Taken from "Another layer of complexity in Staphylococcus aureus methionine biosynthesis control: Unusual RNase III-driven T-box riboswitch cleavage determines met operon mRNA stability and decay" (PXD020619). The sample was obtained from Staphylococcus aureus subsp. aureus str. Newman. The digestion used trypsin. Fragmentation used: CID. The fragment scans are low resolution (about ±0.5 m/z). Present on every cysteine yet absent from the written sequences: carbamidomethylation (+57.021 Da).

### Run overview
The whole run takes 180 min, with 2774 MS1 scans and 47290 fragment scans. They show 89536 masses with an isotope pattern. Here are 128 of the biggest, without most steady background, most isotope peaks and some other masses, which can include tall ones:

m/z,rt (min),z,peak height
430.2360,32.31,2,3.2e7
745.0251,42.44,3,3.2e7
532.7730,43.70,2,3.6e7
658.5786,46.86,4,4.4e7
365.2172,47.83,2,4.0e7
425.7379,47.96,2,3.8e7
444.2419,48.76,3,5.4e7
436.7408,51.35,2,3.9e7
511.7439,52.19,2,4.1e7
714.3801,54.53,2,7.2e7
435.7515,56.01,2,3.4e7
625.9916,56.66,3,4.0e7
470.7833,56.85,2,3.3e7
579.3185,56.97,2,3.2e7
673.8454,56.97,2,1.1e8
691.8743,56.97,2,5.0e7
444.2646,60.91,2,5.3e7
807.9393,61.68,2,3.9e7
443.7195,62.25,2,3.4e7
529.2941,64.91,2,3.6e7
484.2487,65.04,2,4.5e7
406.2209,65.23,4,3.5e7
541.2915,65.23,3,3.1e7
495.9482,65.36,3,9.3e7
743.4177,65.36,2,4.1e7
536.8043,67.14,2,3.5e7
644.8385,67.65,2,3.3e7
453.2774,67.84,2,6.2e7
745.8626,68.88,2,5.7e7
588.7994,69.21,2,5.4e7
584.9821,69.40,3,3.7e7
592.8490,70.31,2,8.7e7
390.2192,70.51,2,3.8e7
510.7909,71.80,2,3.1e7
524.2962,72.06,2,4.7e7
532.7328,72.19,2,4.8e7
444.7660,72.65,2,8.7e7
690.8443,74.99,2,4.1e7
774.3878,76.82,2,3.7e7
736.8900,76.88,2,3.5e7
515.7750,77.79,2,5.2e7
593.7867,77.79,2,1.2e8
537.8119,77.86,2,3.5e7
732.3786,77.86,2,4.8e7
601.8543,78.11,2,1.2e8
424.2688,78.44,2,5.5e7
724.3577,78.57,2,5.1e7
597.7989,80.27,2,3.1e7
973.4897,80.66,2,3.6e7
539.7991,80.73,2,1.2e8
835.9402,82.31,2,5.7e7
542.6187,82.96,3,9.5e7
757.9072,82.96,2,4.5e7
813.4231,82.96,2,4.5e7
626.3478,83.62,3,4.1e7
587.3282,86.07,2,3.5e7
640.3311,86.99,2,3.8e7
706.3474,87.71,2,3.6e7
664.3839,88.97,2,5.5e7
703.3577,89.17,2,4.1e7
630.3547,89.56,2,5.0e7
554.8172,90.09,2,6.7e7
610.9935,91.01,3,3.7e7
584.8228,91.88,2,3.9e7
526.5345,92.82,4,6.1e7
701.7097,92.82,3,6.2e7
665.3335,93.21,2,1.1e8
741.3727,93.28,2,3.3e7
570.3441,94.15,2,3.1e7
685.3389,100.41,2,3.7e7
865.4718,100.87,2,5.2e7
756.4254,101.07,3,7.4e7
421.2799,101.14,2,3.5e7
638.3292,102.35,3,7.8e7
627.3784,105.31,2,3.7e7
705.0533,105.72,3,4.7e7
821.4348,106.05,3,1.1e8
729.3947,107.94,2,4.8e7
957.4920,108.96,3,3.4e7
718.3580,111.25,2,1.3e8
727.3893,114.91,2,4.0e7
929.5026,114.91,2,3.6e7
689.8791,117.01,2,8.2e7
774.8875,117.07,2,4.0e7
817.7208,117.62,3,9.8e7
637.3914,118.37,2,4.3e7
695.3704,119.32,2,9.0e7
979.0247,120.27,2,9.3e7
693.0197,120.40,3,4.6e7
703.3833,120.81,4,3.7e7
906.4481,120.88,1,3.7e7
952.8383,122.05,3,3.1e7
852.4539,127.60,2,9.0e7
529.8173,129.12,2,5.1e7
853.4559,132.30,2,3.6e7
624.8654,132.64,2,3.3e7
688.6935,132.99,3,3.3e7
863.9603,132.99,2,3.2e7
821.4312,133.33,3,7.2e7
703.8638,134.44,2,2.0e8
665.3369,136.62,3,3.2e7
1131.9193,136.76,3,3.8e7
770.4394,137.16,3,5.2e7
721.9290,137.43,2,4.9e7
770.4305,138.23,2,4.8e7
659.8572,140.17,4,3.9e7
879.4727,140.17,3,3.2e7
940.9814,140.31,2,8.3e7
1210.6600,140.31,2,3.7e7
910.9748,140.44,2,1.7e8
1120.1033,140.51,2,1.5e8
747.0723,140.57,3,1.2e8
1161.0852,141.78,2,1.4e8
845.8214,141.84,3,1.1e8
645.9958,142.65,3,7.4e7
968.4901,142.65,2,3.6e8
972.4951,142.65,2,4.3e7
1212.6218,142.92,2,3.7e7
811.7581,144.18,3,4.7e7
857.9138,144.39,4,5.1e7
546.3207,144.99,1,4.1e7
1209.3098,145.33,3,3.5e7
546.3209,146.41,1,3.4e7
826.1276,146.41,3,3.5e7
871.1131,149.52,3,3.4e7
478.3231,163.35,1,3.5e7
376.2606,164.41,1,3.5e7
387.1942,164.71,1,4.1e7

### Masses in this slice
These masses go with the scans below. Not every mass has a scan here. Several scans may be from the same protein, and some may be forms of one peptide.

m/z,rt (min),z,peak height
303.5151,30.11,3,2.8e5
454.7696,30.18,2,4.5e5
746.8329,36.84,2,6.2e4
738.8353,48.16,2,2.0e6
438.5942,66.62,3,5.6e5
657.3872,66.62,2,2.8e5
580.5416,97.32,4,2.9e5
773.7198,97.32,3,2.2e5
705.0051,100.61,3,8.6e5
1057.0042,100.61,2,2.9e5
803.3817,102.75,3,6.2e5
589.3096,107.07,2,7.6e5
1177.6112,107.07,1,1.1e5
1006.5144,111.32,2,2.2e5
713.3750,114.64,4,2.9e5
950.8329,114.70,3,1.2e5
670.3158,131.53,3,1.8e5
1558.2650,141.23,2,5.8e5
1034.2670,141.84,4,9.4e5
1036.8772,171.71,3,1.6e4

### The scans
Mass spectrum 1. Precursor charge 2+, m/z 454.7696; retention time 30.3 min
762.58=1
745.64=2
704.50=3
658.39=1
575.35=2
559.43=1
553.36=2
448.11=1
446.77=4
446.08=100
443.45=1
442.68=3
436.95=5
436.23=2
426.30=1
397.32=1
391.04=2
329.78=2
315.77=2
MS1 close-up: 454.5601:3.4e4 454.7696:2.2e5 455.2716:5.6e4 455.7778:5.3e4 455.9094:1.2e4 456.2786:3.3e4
Ion assignments: {"446.08": "precursor-H2O^2+"}
Proposed sequence: QGGLGVIHK - near certain
Protein: Inosine-5'-monophosphate dehydrogenase (guaB, P65169)

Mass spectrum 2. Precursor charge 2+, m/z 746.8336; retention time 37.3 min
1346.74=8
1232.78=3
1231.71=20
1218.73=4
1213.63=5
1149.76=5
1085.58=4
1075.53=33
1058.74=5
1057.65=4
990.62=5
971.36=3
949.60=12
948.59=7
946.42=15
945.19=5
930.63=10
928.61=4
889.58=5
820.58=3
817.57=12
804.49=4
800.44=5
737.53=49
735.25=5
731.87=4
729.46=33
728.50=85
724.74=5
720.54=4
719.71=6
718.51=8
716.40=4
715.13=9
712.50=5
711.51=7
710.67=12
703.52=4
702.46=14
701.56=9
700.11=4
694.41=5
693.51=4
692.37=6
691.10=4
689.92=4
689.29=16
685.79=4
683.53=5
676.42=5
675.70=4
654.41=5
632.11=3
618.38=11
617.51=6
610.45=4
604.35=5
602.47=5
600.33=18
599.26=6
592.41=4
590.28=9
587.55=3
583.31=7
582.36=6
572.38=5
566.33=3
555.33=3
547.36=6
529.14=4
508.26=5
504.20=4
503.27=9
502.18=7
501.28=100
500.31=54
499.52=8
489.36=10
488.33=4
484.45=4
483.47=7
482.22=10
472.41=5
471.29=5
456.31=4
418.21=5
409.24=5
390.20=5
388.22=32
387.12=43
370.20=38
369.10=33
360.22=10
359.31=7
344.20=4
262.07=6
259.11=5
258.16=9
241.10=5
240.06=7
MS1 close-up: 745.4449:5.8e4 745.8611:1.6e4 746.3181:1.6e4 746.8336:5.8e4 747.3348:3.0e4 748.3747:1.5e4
Ion assignments: {"503.27": "y4", "618.38": "y5", "689.29": "y6", "817.57": "y7", "946.42": "y8", "1075.53": "y9", "1231.71": "y11", "262.07": "b2", "418.21": "b4", "547.36": "b5", "676.42": "b6", "804.49": "b7", "990.62": "b9", "1218.73": "b11", "1346.74": "b12", "258.16": "y2-NH3", "600.33": "y5-H2O", "800.44": "y7-NH3", "1213.63": "y11-H2O", "390.20": "a4", "737.53": "precursor-H2O^2+", "504.20": "y4 isotope", "1232.78": "y11 isotope"}
Proposed sequence: NM[+15.9949]GVEEQADEVQK - near certain
Protein: Inosine-5'-monophosphate dehydrogenase (guaB, P65169)

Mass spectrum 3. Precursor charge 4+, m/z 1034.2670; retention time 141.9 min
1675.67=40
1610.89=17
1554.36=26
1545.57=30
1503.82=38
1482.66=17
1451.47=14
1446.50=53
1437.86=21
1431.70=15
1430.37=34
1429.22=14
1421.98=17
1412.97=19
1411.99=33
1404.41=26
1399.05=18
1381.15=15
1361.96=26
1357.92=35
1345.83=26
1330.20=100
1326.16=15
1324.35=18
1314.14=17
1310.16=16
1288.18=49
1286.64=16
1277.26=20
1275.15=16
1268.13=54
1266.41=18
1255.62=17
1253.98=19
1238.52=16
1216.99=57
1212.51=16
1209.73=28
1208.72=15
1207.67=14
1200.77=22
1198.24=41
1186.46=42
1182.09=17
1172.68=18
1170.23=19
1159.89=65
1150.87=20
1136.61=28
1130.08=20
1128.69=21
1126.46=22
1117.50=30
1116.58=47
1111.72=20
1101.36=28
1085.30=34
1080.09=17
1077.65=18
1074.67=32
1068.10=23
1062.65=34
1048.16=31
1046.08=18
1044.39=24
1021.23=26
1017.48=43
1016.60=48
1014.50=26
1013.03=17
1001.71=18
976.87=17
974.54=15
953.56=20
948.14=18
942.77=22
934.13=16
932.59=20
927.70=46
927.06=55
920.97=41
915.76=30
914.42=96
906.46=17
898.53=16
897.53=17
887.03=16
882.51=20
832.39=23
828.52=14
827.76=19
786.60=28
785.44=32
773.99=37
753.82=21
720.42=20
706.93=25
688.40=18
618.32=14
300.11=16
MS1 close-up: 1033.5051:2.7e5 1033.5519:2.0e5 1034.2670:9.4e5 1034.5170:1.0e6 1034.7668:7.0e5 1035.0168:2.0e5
Ion assignments: {"785.44": "y8", "914.42": "y9", "1128.69": "y11", "1209.73": "y22^2+", "1345.83": "y35^3+", "1212.51": "b10", "720.42": "b12^2+", "915.76": "b15^2+", "1130.08": "b19^2+", "1186.46": "b20^2+", "1268.13": "b21^2+", "927.06": "b23^3+", "1446.50": "b24^2+", "1503.82": "b25^2+", "1554.36": "b26^2+", "1610.89": "b27^2+", "1675.67": "b28^2+", "1198.24": "b31^3+", "1216.99": "b32^3+", "1330.20": "b35^3+", "897.53": "y9-NH3"}
Proposed sequence: VQSLHEFLEENINYLKEN[+0.9840]GLYNEIDTIEGANGPEIK - likely; or VQSLHEFLEENIN[+0.9840]YLKENGLYNEIDTIEGANGPEIK - long shot; or VQSLHEFLEENINYLKENGLYNEIDTIEGANGPEIK picked at isotope +1 - long shot
Protein: Putative pyridoxal phosphate-dependent acyltransferase (SAV0550, P60121), if the peptide is right

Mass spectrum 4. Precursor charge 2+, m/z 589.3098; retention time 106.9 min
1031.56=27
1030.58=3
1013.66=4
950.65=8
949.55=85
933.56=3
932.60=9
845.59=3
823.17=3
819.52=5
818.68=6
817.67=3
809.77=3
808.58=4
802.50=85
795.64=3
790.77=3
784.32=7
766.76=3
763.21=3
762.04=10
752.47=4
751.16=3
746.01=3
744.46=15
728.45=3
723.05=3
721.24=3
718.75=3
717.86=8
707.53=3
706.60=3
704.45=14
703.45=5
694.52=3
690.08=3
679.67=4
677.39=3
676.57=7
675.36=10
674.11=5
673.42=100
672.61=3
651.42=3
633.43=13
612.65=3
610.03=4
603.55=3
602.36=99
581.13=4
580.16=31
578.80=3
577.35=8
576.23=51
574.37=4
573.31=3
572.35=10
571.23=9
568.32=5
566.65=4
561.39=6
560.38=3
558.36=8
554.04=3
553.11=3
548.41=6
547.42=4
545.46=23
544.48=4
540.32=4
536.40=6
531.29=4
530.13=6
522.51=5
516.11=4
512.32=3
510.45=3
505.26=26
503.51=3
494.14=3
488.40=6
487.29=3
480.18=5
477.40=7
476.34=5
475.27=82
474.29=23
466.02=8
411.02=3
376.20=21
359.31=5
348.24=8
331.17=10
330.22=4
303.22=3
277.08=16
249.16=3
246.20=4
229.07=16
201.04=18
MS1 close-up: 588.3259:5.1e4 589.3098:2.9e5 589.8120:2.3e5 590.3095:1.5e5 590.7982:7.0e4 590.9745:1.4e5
Ion assignments: {"246.20": "y2", "359.31": "y3", "474.29": "y4", "545.46": "y5", "602.36": "y6", "673.42": "y7", "802.50": "y8", "949.55": "y9", "475.27": "y9^2+", "229.07": "b2", "376.20": "b3", "505.26": "b4", "576.23": "b5", "633.43": "b6", "704.45": "b7", "1031.56": "b10", "487.29": "b4-H2O", "558.36": "b5-H2O", "201.04": "a2", "348.24": "a3", "932.60": "b9 or y9-NH3", "580.16": "precursor-H2O^2+", "577.35": "b5 isotope", "603.55": "y6 isotope", "950.65": "y9 isotope"}
Proposed sequence: DLFEAGADIVK - near certain
Protein: Inosine-5'-monophosphate dehydrogenase (guaB, P65169)

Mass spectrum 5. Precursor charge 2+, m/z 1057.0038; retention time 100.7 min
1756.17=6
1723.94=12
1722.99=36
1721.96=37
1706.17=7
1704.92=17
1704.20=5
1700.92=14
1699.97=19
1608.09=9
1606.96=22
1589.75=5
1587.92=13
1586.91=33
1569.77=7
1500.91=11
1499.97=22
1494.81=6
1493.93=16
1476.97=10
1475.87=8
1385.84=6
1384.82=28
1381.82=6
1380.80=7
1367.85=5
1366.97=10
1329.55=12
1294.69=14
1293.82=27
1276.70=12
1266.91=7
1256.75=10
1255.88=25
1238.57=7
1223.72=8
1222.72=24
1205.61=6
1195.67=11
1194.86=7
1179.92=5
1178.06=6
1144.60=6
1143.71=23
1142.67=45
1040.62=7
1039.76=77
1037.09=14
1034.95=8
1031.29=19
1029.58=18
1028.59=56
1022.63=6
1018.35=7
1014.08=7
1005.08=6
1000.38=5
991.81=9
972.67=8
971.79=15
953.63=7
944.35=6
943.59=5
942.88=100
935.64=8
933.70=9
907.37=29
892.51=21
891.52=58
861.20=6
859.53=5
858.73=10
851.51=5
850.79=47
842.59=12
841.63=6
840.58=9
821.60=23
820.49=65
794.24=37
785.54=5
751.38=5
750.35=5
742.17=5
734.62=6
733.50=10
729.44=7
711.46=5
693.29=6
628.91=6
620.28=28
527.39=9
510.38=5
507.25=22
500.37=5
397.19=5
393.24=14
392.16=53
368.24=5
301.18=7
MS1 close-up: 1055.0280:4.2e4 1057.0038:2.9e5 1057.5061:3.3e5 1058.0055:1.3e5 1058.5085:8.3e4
Ion assignments: {"392.16": "y3", "507.25": "y4", "620.28": "y5", "733.50": "y6", "820.49": "y7", "891.52": "y8", "1028.59": "y9", "1142.67": "y10", "1255.88": "y11", "1384.82": "y12", "1499.97": "y13", "1586.91": "y14", "794.24": "y14^2+", "1699.97": "y15", "850.79": "y15^2+", "907.37": "y16^2+", "942.88": "y17^2+", "301.18": "b3", "527.39": "b5", "729.44": "b7", "1222.72": "b11", "1293.82": "b12", "1380.80": "b13", "1493.93": "b14", "1606.96": "b15", "1721.96": "b16", "1569.77": "y14-NH3", "933.70": "y17-H2O^2+", "397.19": "b4-NH3", "510.38": "b5-NH3", "711.46": "b7-H2O", "840.58": "b8-H2O", "953.63": "b9-H2O", "1205.61": "b11-NH3", "1276.70": "b12-NH3", "1475.87": "b14-H2O", "1704.92": "b16-NH3", "943.59": "a9", "393.24": "y3 isotope", "821.60": "y7 isotope", "892.51": "y8 isotope", "1029.58": "y9 isotope", "1143.71": "y10 isotope", "1223.72": "b11 isotope", "1256.75": "y11 isotope", "1294.69": "b12 isotope", "1381.82": "b13 isotope", "1385.84": "y12 isotope", "1494.81": "b14 isotope", "1500.91": "y13 isotope", "1587.92": "y14 isotope", "1608.09": "b15 isotope", "1700.92": "y15 isotope", "1722.99": "b16 isotope"}
Proposed sequence: NDAILSDELNHASIIDGCR - near certain
Protein: Putative pyridoxal phosphate-dependent acyltransferase (SAV0550, P60121)

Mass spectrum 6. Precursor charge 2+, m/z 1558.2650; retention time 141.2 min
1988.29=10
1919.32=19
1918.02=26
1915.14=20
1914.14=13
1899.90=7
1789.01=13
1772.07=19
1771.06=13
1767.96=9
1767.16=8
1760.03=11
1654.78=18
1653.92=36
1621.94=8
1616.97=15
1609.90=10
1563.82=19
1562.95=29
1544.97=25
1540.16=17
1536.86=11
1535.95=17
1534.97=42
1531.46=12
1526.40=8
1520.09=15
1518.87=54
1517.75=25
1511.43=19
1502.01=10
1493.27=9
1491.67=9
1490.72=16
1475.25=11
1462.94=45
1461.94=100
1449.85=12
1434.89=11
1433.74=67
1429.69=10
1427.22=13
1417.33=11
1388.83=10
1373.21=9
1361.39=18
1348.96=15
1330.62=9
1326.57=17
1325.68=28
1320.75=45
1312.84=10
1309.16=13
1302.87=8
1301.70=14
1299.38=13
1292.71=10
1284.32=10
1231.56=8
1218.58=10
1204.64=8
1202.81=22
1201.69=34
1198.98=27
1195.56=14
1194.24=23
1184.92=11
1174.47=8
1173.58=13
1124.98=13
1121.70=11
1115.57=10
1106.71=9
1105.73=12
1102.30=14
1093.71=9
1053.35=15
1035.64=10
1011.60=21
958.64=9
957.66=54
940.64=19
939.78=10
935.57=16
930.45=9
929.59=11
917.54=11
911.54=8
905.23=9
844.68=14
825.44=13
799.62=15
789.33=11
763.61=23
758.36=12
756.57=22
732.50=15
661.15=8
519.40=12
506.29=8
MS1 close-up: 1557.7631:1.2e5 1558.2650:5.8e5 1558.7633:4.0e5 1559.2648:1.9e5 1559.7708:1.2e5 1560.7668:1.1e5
Ion assignments: {"519.40": "y5", "1011.60": "y9", "1653.92": "y15", "1914.14": "y17", "756.57": "b7", "1201.69": "b11", "1461.94": "b13", "1562.95": "b14", "1789.01": "b16", "1918.02": "b17", "940.64": "b9-NH3", "1544.97": "b14-H2O", "1771.06": "b16-H2O", "1772.07": "b16-NH3", "1899.90": "b17-H2O", "929.59": "a9", "1320.75": "a12", "1534.97": "a14", "957.66": "b9 or y17^2+", "1202.81": "b11 isotope", "1462.94": "b13 isotope", "1563.82": "b14 isotope", "1654.78": "y15 isotope"}
Proposed sequence: RSENGVISNPFFLTPEESVYEAEALMGK picked at isotope +1 - very likely
Protein: Inosine-5'-monophosphate dehydrogenase (guaB, P65169)

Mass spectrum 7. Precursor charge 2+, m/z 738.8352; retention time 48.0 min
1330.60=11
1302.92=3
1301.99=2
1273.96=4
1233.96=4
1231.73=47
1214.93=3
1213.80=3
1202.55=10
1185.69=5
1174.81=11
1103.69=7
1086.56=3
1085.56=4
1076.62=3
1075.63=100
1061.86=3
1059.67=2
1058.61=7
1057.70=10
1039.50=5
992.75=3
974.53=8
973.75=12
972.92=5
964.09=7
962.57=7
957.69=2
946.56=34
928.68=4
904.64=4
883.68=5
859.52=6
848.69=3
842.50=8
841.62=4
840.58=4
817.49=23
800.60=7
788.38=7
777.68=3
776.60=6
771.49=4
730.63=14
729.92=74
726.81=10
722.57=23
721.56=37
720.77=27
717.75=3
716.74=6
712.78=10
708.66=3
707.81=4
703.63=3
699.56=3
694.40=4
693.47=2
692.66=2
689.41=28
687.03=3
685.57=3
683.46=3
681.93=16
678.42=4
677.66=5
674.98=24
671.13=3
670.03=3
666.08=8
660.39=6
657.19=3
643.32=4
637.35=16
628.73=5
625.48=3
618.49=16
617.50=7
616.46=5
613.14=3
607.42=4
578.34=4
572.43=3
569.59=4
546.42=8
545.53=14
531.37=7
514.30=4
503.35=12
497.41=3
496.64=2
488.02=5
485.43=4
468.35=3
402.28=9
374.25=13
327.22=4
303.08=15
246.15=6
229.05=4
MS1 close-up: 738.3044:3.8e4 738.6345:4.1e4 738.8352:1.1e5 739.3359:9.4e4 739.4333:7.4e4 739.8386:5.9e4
Compared with scan 2, this peptide measures about 16.00 Da lighter. The peaks in common include that scan's y4, y5, y6, y7, y8, y9 and y11. Moved by the same mass: that scan's b2 to 246.15, b4 to 402.28, b5 to 531.37, b6 to 660.39, b7 to 788.38.
Ion assignments: {"503.35": "y4", "618.49": "y5", "689.41": "y6", "817.49": "y7", "946.56": "y8", "1075.63": "y9", "1174.81": "y10", "1231.73": "y11", "681.93": "y12^2+", "246.15": "b2", "303.08": "b3", "402.28": "b4", "531.37": "b5", "660.39": "b6", "788.38": "b7", "859.52": "b8", "1202.55": "b11", "1330.60": "b12", "485.43": "y4-H2O", "1057.70": "y9-H2O", "229.05": "b2-NH3", "514.30": "b5-NH3", "643.32": "b6-NH3", "842.50": "b8-NH3", "1085.56": "b10-H2O", "374.25": "y3 or a4", "729.92": "precursor-H2O^2+", "1076.62": "y9 isotope"}
Proposed sequence: NMGVEEQADEVQK - near certain
Protein: Inosine-5'-monophosphate dehydrogenase (guaB, P65169)

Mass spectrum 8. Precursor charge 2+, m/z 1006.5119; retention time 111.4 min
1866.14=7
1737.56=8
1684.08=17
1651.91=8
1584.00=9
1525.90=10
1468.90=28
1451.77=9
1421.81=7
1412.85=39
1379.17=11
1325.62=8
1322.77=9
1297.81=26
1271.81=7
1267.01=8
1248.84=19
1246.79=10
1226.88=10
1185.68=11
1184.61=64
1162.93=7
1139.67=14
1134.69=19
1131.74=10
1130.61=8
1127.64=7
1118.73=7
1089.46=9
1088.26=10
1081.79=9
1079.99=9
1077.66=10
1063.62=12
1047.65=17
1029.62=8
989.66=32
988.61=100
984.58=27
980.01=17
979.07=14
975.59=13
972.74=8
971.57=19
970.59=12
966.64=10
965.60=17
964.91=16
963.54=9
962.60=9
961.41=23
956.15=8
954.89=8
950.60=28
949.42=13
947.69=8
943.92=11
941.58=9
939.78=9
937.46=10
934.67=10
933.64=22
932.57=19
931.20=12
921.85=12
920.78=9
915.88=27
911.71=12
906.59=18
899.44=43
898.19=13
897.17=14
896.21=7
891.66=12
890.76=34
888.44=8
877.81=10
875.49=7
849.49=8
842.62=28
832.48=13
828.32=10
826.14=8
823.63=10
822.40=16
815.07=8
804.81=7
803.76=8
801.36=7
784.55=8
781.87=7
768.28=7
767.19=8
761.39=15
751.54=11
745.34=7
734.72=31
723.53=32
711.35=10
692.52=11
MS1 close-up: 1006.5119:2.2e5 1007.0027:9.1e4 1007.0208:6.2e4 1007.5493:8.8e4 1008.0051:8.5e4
Ion assignments: {"932.57": "y8", "1047.65": "y9", "1184.61": "y10", "1297.81": "y11", "1412.85": "y12", "1525.90": "y13", "1684.08": "y15", "842.62": "y15^2+", "899.44": "y16^2+", "956.15": "y17^2+", "965.60": "b9", "1322.77": "b12", "1451.77": "b13", "1866.14": "b17", "1029.62": "y9-H2O", "890.76": "y16-H2O^2+", "1063.62": "b10-NH3", "966.64": "b9 isotope", "1185.68": "y10 isotope"}
Proposed sequence: TINGTLDLHDELEETLAK - near certain
Protein: Putative pyridoxal phosphate-dependent acyltransferase (SAV0550, P60121)

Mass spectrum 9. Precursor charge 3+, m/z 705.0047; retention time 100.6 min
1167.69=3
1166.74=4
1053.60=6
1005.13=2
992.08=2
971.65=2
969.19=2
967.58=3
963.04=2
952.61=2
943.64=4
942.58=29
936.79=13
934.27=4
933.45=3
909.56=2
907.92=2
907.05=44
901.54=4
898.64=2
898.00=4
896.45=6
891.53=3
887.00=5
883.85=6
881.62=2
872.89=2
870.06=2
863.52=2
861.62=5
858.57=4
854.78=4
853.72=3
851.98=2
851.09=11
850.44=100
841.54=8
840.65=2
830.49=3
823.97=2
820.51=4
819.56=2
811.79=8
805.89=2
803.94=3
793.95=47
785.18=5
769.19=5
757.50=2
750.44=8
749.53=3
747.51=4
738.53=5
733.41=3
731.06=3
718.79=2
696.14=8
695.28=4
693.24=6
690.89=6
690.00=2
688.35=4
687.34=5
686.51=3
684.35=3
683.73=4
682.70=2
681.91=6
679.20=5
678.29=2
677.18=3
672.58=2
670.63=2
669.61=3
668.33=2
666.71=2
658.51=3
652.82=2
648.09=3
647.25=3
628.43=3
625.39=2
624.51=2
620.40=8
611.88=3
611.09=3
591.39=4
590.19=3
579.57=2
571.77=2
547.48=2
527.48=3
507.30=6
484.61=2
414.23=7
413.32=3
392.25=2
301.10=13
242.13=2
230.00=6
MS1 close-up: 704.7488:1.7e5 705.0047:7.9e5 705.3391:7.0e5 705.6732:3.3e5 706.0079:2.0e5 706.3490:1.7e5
Same neutral mass as scan 5, in a different charge state and at about the same time. The peaks in common include that scan's y5, y6, y7, y8, y14^2+, y15^2+, y16^2+ and y17^2+.
Ion assignments: {"507.30": "y4", "620.40": "y5", "733.41": "y6", "820.51": "y7", "891.53": "y8", "750.44": "y13^2+", "793.95": "y14^2+", "850.44": "y15^2+", "907.05": "y16^2+", "942.58": "y17^2+", "230.00": "b2", "301.10": "b3", "414.23": "b4", "841.54": "y15-H2O^2+ or b8-NH3"}
Proposed sequence: NDAILSDELNHASIIDGCR - near certain
Protein: Putative pyridoxal phosphate-dependent acyltransferase (SAV0550, P60121)

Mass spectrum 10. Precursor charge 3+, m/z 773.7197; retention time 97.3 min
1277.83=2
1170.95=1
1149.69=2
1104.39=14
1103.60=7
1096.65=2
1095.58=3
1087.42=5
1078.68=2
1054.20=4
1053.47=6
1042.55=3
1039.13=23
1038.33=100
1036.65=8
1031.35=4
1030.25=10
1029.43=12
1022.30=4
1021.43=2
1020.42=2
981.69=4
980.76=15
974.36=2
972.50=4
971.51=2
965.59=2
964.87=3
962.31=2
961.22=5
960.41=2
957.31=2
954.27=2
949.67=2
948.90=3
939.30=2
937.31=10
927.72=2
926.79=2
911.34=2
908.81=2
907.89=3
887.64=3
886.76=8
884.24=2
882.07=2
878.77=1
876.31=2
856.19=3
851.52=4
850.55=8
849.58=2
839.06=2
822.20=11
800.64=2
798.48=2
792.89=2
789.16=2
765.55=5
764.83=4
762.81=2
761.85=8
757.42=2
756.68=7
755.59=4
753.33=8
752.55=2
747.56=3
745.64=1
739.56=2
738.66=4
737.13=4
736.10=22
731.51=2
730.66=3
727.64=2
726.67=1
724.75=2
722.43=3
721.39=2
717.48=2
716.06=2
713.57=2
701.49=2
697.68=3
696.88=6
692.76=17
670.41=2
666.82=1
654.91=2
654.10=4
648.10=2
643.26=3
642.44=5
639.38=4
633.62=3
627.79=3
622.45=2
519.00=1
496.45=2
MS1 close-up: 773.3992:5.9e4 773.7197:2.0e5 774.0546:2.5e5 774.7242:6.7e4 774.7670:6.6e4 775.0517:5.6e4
Ion assignments: {"850.55": "y7", "1036.65": "y8", "1149.69": "y9", "1277.83": "y10", "822.20": "y13^2+", "937.31": "y15^2+", "980.76": "y16^2+", "1038.33": "y17^2+", "692.76": "y17^3+", "1042.55": "b9", "1029.43": "y17-H2O^2+ or y17-NH3^2+", "851.52": "y7 isotope"}
Proposed sequence: LMDSTELHDKLWNNAQYLK - near certain
Protein: a variant or close relative of Putative pyridoxal phosphate-dependent acyltransferase (SAV0550, P60121)

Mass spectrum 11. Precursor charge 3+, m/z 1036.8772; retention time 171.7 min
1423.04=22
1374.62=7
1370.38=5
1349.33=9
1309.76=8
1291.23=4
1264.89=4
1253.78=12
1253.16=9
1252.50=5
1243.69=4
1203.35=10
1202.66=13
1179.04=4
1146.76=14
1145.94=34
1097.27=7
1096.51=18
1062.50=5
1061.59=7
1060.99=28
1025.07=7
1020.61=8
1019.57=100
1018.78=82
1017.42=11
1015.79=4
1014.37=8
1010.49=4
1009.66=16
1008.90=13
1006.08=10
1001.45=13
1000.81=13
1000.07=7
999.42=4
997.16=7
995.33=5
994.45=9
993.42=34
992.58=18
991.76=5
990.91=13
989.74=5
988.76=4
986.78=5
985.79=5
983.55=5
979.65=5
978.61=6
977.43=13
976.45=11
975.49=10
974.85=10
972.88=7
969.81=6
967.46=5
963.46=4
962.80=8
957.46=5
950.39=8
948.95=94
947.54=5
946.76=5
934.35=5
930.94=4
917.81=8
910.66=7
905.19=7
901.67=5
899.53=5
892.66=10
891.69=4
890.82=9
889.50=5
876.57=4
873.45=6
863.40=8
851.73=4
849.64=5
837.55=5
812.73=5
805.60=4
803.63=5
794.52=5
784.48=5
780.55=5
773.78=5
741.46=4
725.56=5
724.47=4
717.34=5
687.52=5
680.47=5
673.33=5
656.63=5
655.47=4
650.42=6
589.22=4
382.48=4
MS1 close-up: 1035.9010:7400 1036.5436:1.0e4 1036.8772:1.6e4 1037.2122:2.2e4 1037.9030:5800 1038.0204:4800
Ion assignments: {"673.33": "y7", "975.49": "y19^2+", "1060.99": "y21^2+", "1096.51": "y22^2+", "1145.94": "y23^2+", "1202.66": "y24^2+", "1253.16": "y25^2+", "1423.04": "y28^2+", "948.95": "y28^3+", "899.53": "b8-H2O"}
Proposed sequence: TYPEITLVAGN[+0.9840]VATAEATKDLFEAGADIVK - likely
Protein: Inosine-5'-monophosphate dehydrogenase (guaB, P65169), if the peptide is right

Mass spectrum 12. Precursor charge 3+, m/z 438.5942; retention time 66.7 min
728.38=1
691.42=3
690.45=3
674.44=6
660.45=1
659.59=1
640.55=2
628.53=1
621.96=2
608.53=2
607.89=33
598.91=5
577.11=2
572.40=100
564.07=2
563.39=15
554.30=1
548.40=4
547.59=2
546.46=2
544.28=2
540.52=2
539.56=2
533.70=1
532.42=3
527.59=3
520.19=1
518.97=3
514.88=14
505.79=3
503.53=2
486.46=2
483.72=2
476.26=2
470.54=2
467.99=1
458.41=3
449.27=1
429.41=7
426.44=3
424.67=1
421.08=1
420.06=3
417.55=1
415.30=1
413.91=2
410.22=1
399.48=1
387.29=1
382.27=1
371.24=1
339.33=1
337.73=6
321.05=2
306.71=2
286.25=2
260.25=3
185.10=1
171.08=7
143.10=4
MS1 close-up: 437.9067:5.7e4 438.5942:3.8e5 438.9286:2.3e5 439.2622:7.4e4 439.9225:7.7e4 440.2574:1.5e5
Ion assignments: {"260.25": "y2", "476.26": "y4", "674.44": "y6", "514.88": "y9^2+", "572.40": "y10^2+", "607.89": "y11^2+", "171.08": "b2", "420.06": "b8^2+", "563.39": "y10-H2O^2+", "143.10": "a2"}
Proposed sequence: VADIKIPTSEIK - near certain
Protein: UPF0457 protein SAV2173 (SAV2173, Q931G8)

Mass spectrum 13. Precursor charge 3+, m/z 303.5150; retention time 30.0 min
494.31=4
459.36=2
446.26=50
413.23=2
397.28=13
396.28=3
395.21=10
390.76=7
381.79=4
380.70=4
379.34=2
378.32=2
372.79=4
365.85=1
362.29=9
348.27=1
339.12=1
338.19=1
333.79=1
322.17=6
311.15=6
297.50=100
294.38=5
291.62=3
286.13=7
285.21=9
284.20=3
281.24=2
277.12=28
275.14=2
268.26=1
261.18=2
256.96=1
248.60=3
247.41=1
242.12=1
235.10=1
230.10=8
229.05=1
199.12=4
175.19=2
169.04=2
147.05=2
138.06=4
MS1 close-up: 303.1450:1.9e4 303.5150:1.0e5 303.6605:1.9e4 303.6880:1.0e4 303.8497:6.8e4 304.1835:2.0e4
Ion assignments: {"284.20": "y2", "397.28": "y3", "277.12": "y5^2+", "362.29": "y7^2+", "390.76": "y8^2+", "395.21": "b5-H2O", "297.50": "precursor-H2O^3+", "396.28": "b5-H2O isotope"}
Proposed sequence: QGGLGVIHK - near certain
Protein: Inosine-5'-monophosphate dehydrogenase (guaB, P65169)

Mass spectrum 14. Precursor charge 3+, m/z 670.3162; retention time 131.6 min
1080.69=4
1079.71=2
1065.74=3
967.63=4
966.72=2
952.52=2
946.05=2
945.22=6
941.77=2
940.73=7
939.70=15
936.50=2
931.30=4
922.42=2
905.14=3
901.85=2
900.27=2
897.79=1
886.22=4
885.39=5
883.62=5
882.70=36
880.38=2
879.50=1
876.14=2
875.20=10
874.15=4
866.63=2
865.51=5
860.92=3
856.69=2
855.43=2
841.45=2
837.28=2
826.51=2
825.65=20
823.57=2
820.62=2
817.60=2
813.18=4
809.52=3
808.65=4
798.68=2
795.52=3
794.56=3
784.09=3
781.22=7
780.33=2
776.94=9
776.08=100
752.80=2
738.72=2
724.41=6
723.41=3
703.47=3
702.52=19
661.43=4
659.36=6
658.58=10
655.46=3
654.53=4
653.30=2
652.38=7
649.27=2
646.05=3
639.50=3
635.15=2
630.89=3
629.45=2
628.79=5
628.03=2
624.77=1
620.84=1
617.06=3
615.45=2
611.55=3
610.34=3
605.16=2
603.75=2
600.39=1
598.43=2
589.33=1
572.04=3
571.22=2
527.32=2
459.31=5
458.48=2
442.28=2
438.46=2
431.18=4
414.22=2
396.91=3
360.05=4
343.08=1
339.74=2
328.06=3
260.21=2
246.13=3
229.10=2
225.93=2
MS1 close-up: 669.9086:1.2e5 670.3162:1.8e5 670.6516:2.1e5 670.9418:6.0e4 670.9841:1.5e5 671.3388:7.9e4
Ion assignments: {"572.04": "y9^2+", "702.52": "y11^2+", "776.08": "y12^2+", "825.65": "y13^2+", "882.70": "y14^2+", "939.70": "y15^2+", "246.13": "b2", "459.31": "b4", "442.28": "b4-NH3"}
Proposed sequence: MNNVFFNSDFDSIFRR - near certain
Protein: a variant or close relative of ATP-dependent Clp protease ATP-binding subunit ClpL (clpL, Q99R88)

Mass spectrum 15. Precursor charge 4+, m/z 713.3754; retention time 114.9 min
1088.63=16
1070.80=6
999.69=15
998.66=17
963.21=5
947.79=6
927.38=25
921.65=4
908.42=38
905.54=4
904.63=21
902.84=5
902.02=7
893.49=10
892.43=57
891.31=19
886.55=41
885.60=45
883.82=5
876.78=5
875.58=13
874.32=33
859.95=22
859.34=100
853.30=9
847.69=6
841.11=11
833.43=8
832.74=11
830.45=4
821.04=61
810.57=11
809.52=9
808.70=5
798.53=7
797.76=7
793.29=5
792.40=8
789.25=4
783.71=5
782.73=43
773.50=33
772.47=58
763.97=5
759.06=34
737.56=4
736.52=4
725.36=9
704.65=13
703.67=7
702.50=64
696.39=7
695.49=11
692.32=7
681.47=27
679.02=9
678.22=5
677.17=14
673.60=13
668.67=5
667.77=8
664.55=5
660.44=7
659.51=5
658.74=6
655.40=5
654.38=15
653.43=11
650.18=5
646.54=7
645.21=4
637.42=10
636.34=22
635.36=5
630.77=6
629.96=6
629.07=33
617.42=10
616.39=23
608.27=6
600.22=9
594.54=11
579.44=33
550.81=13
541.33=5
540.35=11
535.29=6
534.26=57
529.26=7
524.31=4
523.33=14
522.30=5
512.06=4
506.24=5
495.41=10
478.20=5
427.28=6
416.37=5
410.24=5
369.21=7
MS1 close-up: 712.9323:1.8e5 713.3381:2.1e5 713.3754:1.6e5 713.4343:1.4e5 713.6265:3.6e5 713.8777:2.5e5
Ion assignments: {"579.44": "y12^2+", "629.07": "y13^2+", "702.50": "y14^2+", "759.06": "y15^2+", "832.74": "y16^2+", "904.63": "y18^2+", "673.60": "y20^3+", "782.73": "y23^3+", "821.04": "y24^3+", "859.34": "y25^3+", "908.42": "y26^3+", "927.38": "y27^3+", "506.24": "b5", "677.17": "b7", "833.43": "b8", "594.54": "b12^2+", "550.81": "b11^2+ or y11^2+", "678.22": "b7 isotope"}
Proposed sequence: AGFDDGNRPIGSFLFVGPTGVGKTELAK - near certain
Protein: ATP-dependent Clp protease ATP-binding subunit ClpL (clpL, Q99R88)

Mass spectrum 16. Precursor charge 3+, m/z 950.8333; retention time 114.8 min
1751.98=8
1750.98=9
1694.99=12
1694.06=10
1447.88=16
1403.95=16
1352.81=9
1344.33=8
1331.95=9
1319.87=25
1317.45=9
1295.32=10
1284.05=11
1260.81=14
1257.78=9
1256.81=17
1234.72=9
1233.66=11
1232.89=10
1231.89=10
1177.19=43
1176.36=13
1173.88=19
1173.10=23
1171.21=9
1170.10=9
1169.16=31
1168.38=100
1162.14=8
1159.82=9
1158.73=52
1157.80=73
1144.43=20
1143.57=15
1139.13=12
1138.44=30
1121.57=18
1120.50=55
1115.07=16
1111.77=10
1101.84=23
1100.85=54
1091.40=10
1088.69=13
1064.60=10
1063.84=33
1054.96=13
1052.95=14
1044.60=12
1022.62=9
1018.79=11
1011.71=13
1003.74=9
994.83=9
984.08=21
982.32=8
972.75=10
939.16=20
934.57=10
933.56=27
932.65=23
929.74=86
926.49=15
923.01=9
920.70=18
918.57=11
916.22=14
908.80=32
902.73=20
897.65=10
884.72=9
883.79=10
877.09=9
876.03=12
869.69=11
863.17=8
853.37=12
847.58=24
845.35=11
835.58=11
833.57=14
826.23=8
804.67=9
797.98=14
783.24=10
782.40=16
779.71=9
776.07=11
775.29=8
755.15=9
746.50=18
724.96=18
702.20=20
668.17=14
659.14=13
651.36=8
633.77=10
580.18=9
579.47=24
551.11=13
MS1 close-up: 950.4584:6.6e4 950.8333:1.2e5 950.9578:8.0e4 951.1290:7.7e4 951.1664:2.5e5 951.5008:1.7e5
Ion assignments: {"746.50": "y7", "902.73": "y9", "1100.85": "y11", "1157.80": "y12", "1256.81": "y13", "1403.95": "y14", "833.57": "b8", "1447.88": "b14", "1694.06": "b16", "847.58": "b16^2+", "1750.98": "b17", "1260.81": "b25^2+", "1317.45": "b26^2+", "551.11": "b11^2+ or y11^2+", "797.98": "b15^2+ or b24^3+", "876.03": "b17^2+ or y17^2+", "1003.74": "y10 or b20^2+", "1352.81": "b27^2+ or y26-H2O^2+", "1101.84": "y11 isotope", "1158.73": "y12 isotope", "1257.78": "y13 isotope", "1694.99": "b16 isotope", "1751.98": "b17 isotope"}
Proposed sequence: AGFDDGNRPIGSFLFVGPTGVGKTELAK - near certain
Protein: ATP-dependent Clp protease ATP-binding subunit ClpL (clpL, Q99R88)

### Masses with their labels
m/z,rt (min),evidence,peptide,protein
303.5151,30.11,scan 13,QGGLGVIHK,guaB
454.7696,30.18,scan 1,QGGLGVIHK,guaB
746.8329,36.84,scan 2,NM[+15.9949]GVEEQADEVQK,guaB
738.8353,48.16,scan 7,NMGVEEQADEVQK,guaB
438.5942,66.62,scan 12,VADIKIPTSEIK,SAV2173
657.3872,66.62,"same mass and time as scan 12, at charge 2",VADIKIPTSEIK,SAV2173
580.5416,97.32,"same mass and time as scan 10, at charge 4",LMDSTELHDKLWNNAQYLK,a variant or close relative of SAV0550
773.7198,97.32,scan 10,LMDSTELHDKLWNNAQYLK,a variant or close relative of SAV0550
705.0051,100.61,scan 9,NDAILSDELNHASIIDGCR,SAV0550
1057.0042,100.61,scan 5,NDAILSDELNHASIIDGCR,SAV0550
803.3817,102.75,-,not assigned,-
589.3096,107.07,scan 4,DLFEAGADIVK,guaB
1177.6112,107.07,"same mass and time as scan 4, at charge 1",DLFEAGADIVK,guaB
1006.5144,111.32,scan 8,TINGTLDLHDELEETLAK,SAV0550
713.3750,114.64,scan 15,AGFDDGNRPIGSFLFVGPTGVGKTELAK,clpL
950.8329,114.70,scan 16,AGFDDGNRPIGSFLFVGPTGVGKTELAK,clpL
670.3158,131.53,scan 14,MNNVFFNSDFDSIFRR,a variant or close relative of clpL
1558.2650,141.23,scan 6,RSENGVISNPFFLTPEESVYEAEALMGK picked at isotope +1,guaB
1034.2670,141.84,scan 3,VQSLHEFLEENINYLKEN[+0.9840]GLYNEIDTIEGANGPEIK (uncertain),"SAV0550, if the peptide is right"
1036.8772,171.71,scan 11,TYPEITLVAGN[+0.9840]VATAEATKDLFEAGADIVK (uncertain),"guaB, if the peptide is right"

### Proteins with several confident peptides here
- Scans 1, 2, 4, 6, 7 and 13: 4 peptides of Inosine-5'-monophosphate dehydrogenase (guaB, P65169). These scans cover residues 66-87, 90-117 and 288-298 of its 488 residues. Scan 11 may belong here too.
- Scans 5, 8, 9 and 10: 3 peptides of Putative pyridoxal phosphate-dependent acyltransferase (SAV0550, P60121) or of its close relatives. Scan 3 may belong here too.
- Scans 14, 15 and 16: 2 peptides of ATP-dependent Clp protease ATP-binding subunit ClpL (clpL, Q99R88) or of its close relatives.